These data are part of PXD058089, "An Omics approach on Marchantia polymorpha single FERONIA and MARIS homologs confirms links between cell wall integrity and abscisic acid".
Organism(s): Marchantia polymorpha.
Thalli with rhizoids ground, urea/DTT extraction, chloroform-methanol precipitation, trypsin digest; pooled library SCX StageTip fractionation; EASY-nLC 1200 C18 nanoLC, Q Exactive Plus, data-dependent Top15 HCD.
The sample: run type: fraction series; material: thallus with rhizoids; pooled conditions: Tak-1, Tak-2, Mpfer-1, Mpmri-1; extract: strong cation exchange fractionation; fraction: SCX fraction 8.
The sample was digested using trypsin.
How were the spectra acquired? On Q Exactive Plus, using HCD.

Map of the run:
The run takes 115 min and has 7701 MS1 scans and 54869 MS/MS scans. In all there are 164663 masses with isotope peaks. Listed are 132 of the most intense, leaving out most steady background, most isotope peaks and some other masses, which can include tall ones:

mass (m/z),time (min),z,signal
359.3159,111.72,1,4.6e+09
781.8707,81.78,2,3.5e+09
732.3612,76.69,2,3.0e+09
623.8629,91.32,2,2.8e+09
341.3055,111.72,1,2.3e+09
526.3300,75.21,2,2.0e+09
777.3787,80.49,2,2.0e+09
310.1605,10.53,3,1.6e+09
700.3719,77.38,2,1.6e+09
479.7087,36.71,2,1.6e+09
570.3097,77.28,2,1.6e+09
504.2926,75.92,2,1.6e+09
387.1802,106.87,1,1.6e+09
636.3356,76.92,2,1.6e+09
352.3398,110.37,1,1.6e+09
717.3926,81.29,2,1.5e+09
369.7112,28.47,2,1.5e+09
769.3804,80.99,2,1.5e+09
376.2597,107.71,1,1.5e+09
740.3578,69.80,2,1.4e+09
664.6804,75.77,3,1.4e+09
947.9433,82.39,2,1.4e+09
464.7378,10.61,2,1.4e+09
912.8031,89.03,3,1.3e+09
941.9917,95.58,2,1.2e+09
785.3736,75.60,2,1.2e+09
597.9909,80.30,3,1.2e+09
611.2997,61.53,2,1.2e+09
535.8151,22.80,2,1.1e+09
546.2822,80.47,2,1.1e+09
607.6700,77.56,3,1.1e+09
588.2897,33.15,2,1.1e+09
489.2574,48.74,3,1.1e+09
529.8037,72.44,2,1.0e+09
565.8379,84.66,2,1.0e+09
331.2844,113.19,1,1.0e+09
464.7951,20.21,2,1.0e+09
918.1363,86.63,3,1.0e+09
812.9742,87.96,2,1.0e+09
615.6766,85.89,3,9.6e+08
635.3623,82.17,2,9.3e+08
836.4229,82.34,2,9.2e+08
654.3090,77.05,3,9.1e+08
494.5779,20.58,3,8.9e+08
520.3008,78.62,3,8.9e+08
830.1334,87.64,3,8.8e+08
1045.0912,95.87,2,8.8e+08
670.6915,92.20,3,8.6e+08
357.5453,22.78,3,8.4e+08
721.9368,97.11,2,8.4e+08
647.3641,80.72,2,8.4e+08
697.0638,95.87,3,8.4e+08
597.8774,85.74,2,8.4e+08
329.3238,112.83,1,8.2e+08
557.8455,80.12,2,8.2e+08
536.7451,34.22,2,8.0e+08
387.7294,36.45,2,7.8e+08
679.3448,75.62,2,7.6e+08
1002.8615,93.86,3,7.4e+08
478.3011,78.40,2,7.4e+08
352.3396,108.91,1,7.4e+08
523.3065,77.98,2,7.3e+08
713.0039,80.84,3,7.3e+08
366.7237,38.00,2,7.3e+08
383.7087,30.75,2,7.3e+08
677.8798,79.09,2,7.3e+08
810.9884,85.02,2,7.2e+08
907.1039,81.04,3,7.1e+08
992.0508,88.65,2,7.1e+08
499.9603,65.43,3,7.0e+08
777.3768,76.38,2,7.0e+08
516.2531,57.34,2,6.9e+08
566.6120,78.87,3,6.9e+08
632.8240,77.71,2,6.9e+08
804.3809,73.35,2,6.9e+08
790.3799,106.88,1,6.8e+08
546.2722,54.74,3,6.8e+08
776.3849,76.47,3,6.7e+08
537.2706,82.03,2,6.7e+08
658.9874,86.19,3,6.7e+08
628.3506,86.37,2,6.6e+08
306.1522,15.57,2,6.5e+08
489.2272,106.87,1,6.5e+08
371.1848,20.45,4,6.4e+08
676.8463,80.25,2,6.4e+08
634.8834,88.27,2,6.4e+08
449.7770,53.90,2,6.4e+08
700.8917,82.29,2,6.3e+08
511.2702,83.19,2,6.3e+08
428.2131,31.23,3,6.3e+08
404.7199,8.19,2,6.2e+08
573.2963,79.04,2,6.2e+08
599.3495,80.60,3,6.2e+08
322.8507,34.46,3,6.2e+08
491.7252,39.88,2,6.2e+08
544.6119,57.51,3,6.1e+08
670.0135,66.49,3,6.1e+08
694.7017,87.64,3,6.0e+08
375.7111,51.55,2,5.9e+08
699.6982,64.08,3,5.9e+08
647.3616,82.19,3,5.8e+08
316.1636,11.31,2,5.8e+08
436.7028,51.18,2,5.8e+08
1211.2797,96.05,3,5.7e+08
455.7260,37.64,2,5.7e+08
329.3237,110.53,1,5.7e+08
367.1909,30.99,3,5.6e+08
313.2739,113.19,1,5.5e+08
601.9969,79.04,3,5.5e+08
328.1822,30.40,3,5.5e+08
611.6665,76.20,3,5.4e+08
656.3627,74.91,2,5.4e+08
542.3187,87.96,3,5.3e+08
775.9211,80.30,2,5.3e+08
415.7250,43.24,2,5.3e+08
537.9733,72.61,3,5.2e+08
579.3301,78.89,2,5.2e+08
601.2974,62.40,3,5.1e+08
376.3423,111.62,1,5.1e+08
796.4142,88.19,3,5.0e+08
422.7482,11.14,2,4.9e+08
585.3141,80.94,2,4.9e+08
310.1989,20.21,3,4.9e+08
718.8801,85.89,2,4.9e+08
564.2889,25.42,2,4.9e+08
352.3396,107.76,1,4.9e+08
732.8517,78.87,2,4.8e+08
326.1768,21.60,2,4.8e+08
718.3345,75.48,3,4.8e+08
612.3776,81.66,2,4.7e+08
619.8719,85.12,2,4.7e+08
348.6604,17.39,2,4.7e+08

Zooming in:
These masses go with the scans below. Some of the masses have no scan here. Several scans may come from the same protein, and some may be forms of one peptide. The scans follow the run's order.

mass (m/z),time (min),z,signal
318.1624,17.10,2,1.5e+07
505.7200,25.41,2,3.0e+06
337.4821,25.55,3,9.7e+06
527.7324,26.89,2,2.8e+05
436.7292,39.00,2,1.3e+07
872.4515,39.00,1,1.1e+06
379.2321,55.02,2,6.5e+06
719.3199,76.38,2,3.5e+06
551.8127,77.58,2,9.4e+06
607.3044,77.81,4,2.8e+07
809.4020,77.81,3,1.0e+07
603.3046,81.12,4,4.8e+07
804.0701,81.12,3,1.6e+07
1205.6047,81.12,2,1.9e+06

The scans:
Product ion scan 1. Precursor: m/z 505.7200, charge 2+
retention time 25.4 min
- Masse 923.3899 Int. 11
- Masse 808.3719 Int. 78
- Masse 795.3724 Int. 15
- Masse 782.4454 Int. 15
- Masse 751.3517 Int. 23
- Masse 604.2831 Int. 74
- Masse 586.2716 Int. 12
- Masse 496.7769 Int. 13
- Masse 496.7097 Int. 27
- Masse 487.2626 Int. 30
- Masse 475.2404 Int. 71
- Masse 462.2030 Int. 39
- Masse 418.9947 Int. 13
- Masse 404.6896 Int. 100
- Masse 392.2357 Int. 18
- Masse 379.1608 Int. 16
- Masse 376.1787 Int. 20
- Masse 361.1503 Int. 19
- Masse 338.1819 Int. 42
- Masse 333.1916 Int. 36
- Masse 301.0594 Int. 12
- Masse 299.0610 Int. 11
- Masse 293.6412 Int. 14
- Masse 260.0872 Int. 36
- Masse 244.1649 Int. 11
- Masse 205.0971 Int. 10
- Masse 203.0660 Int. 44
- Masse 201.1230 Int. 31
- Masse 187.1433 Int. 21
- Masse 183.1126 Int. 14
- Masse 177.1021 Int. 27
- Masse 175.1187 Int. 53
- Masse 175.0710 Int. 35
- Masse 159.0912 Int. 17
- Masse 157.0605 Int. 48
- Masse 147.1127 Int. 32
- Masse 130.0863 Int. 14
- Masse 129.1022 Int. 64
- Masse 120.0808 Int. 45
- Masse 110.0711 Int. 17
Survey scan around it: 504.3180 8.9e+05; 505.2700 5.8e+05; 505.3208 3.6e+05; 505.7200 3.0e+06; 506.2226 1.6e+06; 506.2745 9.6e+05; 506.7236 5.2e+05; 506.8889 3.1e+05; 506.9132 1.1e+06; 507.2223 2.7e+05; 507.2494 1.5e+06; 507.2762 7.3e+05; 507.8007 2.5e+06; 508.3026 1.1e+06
Match: SDGFEHYR
Confidence in the match: 99%
Protein: DNA sliding clamp PCNA (AXG93_1823s1010, A0A176VWJ6)
Assigned peaks: 110.07 (immonium H); 120.08 (immonium F); 175.07 (a2); 175.12 (y1); 177.10 (internal GF-CO); 203.07 (b2); 205.10 (internal GF); 260.09 (b3); 293.64 (y4-H2O^2); 338.18 (y2); 376.18 (y5^2); 404.69 (y6^2); 462.20 (y7^2); 475.24 (y3); 496.71 (parent-H2O^2); 586.27 (y4-H2O); 604.28 (y4); 751.35 (y5); 808.37 (y6)

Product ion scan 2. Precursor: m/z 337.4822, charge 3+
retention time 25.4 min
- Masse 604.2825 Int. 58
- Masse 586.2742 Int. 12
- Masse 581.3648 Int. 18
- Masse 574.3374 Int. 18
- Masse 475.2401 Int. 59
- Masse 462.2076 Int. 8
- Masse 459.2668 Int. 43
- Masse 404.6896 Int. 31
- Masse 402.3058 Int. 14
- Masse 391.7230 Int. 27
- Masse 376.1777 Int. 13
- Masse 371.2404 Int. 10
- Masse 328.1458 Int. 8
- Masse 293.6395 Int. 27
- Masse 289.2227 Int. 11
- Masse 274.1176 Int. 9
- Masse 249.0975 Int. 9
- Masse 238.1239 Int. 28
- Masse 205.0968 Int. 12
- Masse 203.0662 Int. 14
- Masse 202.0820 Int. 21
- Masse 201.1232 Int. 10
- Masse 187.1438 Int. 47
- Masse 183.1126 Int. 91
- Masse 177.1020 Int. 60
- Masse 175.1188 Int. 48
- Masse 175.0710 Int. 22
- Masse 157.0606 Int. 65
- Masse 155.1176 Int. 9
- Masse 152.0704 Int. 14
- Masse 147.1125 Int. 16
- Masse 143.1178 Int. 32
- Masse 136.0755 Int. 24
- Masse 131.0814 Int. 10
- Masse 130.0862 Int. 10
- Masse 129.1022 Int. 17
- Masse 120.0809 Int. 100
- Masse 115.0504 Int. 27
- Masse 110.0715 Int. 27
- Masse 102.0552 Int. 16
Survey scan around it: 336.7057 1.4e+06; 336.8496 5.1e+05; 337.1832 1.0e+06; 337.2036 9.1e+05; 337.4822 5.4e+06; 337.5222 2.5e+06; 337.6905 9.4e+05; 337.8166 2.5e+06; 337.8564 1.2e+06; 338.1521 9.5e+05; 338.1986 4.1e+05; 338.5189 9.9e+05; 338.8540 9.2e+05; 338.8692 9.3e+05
The same neutral mass as scan 1, in a different charge state and at about the same time. Shared peaks include scan 1's b2, y1, y3, y4, y5^2, y6^2 and y7^2.
Match: SDGFEHYR
Confidence in the match: 99%
Protein: DNA sliding clamp PCNA (AXG93_1823s1010, A0A176VWJ6)
Assigned peaks: 102.06 (immonium E); 110.07 (immonium H); 120.08 (immonium F); 136.08 (immonium Y); 175.07 (a2); 175.12 (y1); 177.10 (internal GF-CO); 203.07 (b2); 205.10 (internal GF); 238.12 (y3^2); 293.64 (y4-H2O^2); 376.18 (y5^2); 404.69 (y6^2); 462.21 (y7^2); 475.24 (y3); 586.27 (y4-H2O); 604.28 (y4)

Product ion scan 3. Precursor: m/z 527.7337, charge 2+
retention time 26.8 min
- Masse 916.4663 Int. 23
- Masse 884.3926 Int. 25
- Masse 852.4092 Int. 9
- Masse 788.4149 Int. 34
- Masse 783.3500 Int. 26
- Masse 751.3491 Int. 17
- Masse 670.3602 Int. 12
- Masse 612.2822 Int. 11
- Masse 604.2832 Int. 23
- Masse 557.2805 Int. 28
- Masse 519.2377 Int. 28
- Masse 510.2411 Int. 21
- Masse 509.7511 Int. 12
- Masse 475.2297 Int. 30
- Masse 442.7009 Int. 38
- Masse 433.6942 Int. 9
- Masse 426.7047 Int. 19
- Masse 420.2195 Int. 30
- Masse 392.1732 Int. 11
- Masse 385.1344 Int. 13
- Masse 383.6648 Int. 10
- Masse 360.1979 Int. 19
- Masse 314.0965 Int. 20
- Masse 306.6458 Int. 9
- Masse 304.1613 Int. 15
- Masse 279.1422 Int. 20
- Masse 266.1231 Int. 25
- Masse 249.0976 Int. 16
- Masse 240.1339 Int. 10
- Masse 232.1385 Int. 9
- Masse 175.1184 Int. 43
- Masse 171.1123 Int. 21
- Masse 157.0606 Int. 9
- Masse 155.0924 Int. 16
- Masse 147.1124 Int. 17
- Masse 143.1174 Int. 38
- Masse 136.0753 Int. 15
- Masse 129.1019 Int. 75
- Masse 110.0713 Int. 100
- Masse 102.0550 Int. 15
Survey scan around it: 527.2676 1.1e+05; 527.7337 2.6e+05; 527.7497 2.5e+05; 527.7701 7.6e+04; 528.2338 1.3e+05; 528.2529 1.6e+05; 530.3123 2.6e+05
Match: SDTFEHYR
Confidence in the match: 75%
Protein: a variant or close relative of DNA sliding clamp PCNA (AXG93_1823s1010, A0A176VWJ6), if the peptide is right
Assigned peaks: 102.06 (immonium E); 110.07 (immonium H); 136.08 (immonium Y); 175.12 (y1); 426.70 (y6^2); 604.28 (y4); 751.35 (y5); 852.41 (y6)

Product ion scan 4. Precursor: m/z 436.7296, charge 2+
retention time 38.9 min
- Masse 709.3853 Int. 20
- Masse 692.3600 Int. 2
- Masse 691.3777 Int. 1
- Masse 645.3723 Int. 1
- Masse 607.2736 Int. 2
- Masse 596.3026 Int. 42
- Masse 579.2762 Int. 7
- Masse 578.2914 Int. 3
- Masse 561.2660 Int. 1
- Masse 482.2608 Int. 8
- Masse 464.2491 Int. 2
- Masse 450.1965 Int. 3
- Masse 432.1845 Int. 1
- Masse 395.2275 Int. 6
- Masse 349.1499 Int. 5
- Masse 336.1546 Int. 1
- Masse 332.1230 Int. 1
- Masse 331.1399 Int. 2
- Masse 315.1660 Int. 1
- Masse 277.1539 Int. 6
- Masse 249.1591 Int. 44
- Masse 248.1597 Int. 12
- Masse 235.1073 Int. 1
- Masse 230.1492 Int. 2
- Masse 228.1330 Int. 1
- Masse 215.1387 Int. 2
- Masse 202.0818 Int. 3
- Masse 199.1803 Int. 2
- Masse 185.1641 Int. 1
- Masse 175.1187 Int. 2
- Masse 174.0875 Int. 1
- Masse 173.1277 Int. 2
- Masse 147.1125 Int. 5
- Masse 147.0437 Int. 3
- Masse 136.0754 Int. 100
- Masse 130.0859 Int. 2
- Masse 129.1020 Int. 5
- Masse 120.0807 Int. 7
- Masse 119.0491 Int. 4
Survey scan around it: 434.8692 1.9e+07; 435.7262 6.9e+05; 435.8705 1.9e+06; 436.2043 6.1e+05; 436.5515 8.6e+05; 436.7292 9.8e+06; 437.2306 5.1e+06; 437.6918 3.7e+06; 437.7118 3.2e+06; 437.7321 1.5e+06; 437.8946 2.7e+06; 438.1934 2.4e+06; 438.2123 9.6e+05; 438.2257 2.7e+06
Match: YLNSFTK
Confidence in the match: 99%
Protein: DNA sliding clamp PCNA (AXG93_1823s1010, A0A176VWJ6)
Assigned peaks: 120.08 (immonium F); 129.10 (y1-H2O); 130.09 (y1-NH3); 136.08 (immonium Y); 147.11 (y1); 174.09 (internal NS-CO); 202.08 (internal NS); 228.13 (internal LN); 230.15 (y2-H2O); 235.11 (internal SF); 248.16 (y2); 249.16 (a2); 277.15 (b2); 315.17 (internal LNS); 331.14 (internal NSF-H2O); 336.15 (internal SFT); 349.15 (internal NSF); 395.23 (y3); 450.20 (internal NSFT); 464.25 (y4-H2O); 482.26 (y4); 578.29 (y5-H2O); 579.28 (y5-NH3); 596.30 (y5); 691.38 (y6-H2O); 692.36 (y6-NH3); 709.39 (y6)

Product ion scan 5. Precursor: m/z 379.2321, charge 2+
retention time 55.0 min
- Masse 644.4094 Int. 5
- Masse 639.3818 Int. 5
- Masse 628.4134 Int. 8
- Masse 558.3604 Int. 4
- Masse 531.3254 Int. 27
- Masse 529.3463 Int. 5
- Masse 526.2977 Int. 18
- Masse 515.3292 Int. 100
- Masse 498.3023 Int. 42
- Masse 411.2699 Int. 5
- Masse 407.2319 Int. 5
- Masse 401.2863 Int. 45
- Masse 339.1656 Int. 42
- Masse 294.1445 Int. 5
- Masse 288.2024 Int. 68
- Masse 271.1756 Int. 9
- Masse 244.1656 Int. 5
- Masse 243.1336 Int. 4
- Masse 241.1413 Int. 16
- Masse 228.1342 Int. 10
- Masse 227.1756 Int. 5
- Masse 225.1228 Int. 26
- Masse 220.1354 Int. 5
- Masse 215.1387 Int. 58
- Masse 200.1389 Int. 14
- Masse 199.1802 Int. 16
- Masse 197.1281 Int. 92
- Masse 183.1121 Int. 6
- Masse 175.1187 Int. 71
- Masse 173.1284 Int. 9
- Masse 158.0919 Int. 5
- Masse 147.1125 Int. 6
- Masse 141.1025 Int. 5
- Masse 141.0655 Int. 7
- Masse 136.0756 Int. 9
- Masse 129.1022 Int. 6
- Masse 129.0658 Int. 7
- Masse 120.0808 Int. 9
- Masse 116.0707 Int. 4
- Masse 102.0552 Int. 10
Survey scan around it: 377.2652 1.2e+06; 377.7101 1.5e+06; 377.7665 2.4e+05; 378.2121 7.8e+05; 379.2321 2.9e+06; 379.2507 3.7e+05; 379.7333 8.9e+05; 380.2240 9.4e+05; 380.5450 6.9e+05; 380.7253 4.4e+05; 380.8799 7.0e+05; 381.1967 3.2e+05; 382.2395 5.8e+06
Match: EIGGILR
Confidence in the match: 80%
Protein: SigF-like NTF2-like domain-containing protein (AXG93_203s1280, A0A176VK63), if the peptide is right
Assigned peaks: 102.06 (a1); 158.09 (y1-NH3); 175.12 (y1); 199.18 (internal IL-CO); 215.14 (a2); 225.12 (b2-H2O); 227.18 (internal IL); 228.13 (internal IGG); 243.13 (b2); 271.18 (y2-NH3); 288.20 (y2); 339.17 (b4-H2O); 401.29 (y3); 498.30 (y5-NH3); 515.33 (y5); 628.41 (y6)

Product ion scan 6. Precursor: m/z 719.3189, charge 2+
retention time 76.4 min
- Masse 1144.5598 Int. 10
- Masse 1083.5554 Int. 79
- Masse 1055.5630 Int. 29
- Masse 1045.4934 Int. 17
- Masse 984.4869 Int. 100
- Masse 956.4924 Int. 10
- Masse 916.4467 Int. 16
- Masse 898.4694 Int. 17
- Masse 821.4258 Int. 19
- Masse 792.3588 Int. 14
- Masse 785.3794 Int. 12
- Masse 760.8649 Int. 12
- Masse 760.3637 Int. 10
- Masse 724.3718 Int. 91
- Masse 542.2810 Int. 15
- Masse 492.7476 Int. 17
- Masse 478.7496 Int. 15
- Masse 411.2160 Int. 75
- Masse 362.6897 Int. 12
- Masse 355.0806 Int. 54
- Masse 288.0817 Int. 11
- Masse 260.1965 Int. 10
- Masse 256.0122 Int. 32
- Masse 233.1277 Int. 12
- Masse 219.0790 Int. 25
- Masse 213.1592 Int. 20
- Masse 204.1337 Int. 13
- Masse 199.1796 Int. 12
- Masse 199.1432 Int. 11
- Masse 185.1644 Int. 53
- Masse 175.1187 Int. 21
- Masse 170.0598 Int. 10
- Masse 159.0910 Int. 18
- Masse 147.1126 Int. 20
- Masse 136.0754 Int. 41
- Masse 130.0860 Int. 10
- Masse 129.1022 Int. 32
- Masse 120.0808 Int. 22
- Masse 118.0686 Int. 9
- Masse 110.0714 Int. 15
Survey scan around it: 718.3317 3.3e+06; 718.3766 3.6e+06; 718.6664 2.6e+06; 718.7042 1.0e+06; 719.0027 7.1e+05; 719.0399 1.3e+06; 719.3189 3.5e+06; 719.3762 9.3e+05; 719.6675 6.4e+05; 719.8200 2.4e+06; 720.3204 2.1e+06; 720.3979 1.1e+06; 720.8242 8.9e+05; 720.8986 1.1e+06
Match: unknown

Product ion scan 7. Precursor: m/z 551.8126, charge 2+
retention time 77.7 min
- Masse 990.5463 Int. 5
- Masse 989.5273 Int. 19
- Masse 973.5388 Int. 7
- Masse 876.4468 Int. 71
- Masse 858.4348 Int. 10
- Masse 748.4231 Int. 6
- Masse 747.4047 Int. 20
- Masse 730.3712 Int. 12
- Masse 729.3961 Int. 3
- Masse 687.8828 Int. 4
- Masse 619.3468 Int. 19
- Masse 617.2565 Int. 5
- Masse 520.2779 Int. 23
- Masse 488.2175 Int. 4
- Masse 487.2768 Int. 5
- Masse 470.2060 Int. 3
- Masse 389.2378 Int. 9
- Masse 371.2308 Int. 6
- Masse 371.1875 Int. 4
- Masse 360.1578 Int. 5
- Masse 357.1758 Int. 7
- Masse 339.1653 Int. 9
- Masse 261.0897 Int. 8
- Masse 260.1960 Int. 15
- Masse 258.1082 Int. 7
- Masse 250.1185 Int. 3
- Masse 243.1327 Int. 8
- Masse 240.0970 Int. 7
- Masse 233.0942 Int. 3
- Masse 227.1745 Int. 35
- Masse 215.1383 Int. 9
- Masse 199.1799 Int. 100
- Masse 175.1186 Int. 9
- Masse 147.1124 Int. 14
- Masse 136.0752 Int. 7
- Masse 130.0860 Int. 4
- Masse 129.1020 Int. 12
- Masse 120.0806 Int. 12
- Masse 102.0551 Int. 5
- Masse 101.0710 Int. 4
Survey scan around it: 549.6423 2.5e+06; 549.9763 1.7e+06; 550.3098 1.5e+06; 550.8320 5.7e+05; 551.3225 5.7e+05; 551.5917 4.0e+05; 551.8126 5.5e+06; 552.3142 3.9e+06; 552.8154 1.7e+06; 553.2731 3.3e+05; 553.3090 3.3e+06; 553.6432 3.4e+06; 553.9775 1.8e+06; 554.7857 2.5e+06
Match: LLEQVMELK
Confidence in the match: 99%
Protein: Uncharacterized protein (Mp_5g17770, A0AAF6BJG4)
Assigned peaks: 101.07 (immonium Q); 102.06 (immonium E); 129.10 (y1-H2O); 130.09 (y1-NH3); 147.11 (y1); 199.18 (a2); 215.14 (internal LE-CO); 227.17 (b2); 233.09 (internal ME-CO); 240.10 (internal EQ-H2O); 243.13 (internal LE); 258.11 (internal EQ); 260.20 (y2); 261.09 (internal ME); 339.17 (internal EQV-H2O); 357.18 (internal EQV); 360.16 (internal VME); 371.23 (y3-H2O); 389.24 (y3); 488.22 (internal EQVM); 520.28 (y4); 619.35 (y5); 729.40 (y6-H2O); 730.37 (y6-NH3); 747.40 (y6); 858.43 (y7-H2O); 876.45 (y7); 989.53 (y8)

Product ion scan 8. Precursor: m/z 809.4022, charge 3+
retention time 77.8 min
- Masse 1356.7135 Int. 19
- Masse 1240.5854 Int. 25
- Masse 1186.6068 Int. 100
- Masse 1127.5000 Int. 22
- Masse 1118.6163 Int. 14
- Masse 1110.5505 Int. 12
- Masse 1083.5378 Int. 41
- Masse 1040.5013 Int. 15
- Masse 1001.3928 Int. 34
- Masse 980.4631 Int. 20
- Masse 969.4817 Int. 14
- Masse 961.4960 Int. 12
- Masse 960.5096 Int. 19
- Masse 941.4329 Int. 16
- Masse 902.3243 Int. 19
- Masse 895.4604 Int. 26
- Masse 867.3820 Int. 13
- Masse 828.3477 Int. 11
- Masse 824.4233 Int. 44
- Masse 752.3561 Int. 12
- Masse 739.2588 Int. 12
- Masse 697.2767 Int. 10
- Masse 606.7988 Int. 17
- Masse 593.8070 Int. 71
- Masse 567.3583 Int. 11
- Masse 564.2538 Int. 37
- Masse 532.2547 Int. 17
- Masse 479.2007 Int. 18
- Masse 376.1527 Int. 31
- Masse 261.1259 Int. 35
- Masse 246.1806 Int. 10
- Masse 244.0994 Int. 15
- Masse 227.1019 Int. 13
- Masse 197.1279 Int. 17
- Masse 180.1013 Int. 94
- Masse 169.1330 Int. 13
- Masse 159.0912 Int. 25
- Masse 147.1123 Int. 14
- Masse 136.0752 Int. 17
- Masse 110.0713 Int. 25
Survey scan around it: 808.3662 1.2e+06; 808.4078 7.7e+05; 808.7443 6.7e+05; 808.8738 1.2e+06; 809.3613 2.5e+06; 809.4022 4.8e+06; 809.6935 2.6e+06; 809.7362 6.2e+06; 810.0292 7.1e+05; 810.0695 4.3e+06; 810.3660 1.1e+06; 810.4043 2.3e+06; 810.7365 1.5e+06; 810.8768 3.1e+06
Match: LM(+15.99)DIDSEHLGIPETEYHAIVK
Confidence in the match: 99%
Protein: DNA sliding clamp PCNA (AXG93_1823s1010, A0A176VWJ6)
Assigned peaks: 110.07 (immonium H); 136.08 (immonium Y); 147.11 (y1); 197.13 (b2-CH4SO); 227.10 (internal PE); 246.18 (y2); 261.13 (b2); 376.15 (b3); 479.20 (b8^2); 564.25 (b10^2); 567.36 (y5); 593.81 (y10^2); 960.51 (y8); 969.48 (y17^2); 1083.54 (y19^2); 1127.50 (b10); 1186.61 (y10); 1240.59 (b11); 1356.71 (y12)

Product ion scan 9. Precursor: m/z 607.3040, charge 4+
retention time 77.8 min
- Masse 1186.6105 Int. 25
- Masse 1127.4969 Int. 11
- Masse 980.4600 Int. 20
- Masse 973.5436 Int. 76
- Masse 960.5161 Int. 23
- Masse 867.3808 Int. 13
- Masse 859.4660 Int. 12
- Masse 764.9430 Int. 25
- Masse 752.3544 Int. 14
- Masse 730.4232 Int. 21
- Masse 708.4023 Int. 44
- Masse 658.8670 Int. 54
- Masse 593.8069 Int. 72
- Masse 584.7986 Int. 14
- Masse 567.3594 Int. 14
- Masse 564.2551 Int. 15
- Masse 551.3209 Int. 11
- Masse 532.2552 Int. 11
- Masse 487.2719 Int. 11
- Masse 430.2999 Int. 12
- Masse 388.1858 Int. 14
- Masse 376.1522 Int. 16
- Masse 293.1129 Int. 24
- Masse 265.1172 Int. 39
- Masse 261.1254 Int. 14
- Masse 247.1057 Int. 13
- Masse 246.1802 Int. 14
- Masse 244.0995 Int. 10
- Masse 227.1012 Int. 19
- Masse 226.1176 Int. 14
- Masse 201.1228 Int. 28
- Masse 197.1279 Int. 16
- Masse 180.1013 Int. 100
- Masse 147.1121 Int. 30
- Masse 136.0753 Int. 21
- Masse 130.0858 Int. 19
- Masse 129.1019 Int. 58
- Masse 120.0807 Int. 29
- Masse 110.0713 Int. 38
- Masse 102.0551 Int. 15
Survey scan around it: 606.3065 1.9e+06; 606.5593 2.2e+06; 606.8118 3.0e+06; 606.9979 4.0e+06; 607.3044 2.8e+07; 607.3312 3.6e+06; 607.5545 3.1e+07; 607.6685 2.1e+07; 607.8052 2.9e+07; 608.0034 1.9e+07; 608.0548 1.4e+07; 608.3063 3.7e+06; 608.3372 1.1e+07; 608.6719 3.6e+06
The same neutral mass as scan 8, in a different charge state and at about the same time. Shared peaks include that scan's b10, b10^2, y1, y2, y5, y8, y10 and y10^2.
Match: LM(+15.99)DIDSEHLGIPETEYHAIVK
Confidence in the match: 99%
Protein: DNA sliding clamp PCNA (AXG93_1823s1010, A0A176VWJ6)
Assigned peaks: 102.06 (immonium E); 110.07 (immonium H); 129.10 (y1-H2O); 130.09 (y1-NH3); 136.08 (immonium Y); 147.11 (y1); 197.13 (b2-CH4SO); 246.18 (y2); 261.13 (b2); 376.15 (b3); 430.30 (y4); 564.26 (b10^2); 567.36 (y5); 584.80 (y10-H2O^2); 593.81 (y10^2); 730.42 (y6); 859.47 (y7); 960.52 (y8); 1127.50 (b10); 1186.61 (y10)

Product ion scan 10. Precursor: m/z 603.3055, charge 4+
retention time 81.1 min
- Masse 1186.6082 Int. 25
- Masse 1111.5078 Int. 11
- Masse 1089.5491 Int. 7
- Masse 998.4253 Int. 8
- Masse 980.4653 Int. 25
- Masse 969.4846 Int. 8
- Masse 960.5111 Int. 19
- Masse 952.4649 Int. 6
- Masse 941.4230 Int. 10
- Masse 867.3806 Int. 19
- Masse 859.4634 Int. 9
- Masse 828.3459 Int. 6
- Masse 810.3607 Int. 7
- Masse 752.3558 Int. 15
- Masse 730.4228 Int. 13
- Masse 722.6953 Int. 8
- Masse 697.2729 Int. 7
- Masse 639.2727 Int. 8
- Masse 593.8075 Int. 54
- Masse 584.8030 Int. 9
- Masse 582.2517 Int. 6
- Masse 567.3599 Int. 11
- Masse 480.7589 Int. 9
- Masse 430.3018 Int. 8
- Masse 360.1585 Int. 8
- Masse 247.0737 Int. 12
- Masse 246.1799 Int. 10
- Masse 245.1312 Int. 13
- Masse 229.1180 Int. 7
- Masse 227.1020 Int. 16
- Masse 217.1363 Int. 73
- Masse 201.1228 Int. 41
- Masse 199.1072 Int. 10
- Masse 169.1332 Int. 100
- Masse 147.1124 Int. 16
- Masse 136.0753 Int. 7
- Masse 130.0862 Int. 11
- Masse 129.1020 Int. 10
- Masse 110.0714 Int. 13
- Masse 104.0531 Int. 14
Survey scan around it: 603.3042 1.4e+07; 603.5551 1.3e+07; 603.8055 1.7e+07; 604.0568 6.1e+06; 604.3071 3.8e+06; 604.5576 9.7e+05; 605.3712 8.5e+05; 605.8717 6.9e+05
Relative to scan 8, the neutral mass is about 15.99 Da lighter. Recurring here: that scan's y1, y2, y5, y8, y10, y10^2 and y17^2. Shifted by that mass: scan 8's b2 to 245.13, b3 to 360.16, b10 to 1111.51.
Match: LMDIDSEHLGIPETEYHAIVK
Confidence in the match: 99%
Protein: DNA sliding clamp PCNA (AXG93_1823s1010, A0A176VWJ6)
Assigned peaks: 104.05 (immonium M); 110.07 (immonium H); 129.10 (y1-H2O); 130.09 (y1-NH3); 136.08 (immonium Y); 147.11 (y1); 199.11 (internal PE-CO); 201.12 (internal DI-CO); 217.14 (a2); 227.10 (internal PE); 229.12 (internal DI); 245.13 (b2); 246.18 (y2); 247.07 (internal MD); 360.16 (b3); 430.30 (y4); 480.76 (y8^2); 567.36 (y5); 584.80 (y10-H2O^2); 593.81 (y10^2); 722.70 (y19^3); 730.42 (y6); 859.46 (y7); 960.51 (y8); 969.48 (y17^2); 1089.55 (y9); 1111.51 (b10); 1186.61 (y10)

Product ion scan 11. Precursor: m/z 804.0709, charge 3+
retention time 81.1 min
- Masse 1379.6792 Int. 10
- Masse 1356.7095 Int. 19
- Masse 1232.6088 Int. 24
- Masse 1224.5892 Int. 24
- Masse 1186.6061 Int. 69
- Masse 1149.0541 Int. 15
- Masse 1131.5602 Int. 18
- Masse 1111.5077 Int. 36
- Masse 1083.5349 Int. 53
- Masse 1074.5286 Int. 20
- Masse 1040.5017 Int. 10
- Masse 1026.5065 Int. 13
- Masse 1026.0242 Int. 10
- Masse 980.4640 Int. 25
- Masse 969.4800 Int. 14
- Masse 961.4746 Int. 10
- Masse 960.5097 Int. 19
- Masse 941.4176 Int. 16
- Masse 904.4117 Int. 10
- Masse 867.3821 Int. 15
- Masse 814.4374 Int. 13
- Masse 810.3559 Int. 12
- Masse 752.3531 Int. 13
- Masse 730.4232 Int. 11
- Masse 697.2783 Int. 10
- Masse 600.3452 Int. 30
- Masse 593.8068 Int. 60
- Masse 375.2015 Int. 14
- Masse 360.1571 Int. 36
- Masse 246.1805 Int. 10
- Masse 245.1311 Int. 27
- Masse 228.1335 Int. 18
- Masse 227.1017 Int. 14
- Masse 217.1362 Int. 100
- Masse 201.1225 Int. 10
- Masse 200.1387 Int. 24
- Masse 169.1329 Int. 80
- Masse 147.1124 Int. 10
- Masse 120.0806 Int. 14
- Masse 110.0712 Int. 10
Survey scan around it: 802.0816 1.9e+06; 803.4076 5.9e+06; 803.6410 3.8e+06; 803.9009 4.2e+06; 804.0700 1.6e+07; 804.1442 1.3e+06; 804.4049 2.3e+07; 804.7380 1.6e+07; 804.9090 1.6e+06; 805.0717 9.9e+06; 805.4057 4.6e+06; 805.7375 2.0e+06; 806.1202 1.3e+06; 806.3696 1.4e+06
Same neutral mass as scan 10, in a different charge state and at about the same time. Shared peaks include scan 10's b10, y1, y2, y6, y8, y10, y10^2 and y17^2.
Match: LMDIDSEHLGIPETEYHAIVK
Confidence in the match: 99%
Protein: DNA sliding clamp PCNA (AXG93_1823s1010, A0A176VWJ6)
Assigned peaks: 110.07 (immonium H); 147.11 (y1); 217.14 (a2); 227.10 (internal PE); 245.13 (b2); 246.18 (y2); 360.16 (b3); 593.81 (y10^2); 730.42 (y6); 960.51 (y8); 969.48 (y17^2); 1026.02 (y18^2); 1074.53 (y19-H2O^2); 1083.53 (y19^2); 1111.51 (b10); 1149.05 (y20^2); 1186.61 (y10); 1224.59 (b11); 1356.71 (y12)

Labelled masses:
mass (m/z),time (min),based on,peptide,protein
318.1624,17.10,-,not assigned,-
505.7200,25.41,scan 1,SDGFEHYR,DNA sliding clamp PCNA (A0A176VWJ6)
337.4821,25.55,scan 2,SDGFEHYR,DNA sliding clamp PCNA (A0A176VWJ6)
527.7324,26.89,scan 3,SDTFEHYR (uncertain),"a variant or close relative of DNA sliding clamp PCNA (A0A176VWJ6), if the peptide is right"
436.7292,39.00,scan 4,YLNSFTK,DNA sliding clamp PCNA (A0A176VWJ6)
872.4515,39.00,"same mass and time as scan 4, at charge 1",YLNSFTK,DNA sliding clamp PCNA (A0A176VWJ6)
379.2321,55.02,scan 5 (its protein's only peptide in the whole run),EIGGILR (uncertain),"SigF-like NTF2-like domain-containing protein (A0A176VK63), if the peptide is right (rests on one peptide)"
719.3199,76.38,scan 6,not assigned,-
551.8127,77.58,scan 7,LLEQVMELK,Uncharacterized protein (A0AAF6BJG4)
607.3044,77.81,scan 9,LM(+15.99)DIDSEHLGIPETEYHAIVK,DNA sliding clamp PCNA (A0A176VWJ6)
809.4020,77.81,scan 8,LM(+15.99)DIDSEHLGIPETEYHAIVK,DNA sliding clamp PCNA (A0A176VWJ6)
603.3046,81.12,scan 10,LMDIDSEHLGIPETEYHAIVK,DNA sliding clamp PCNA (A0A176VWJ6)
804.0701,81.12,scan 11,LMDIDSEHLGIPETEYHAIVK,DNA sliding clamp PCNA (A0A176VWJ6)
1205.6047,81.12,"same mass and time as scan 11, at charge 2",LMDIDSEHLGIPETEYHAIVK,DNA sliding clamp PCNA (A0A176VWJ6)

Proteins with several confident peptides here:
- Scans 1, 2, 4, 8, 9, 10 and 11: 3 peptides of DNA sliding clamp PCNA (AXG93_1823s1010, A0A176VWJ6). These scans cover residues 195-202, 259-279 and 352-358 of its 404 residues. Scan 3 may belong here too.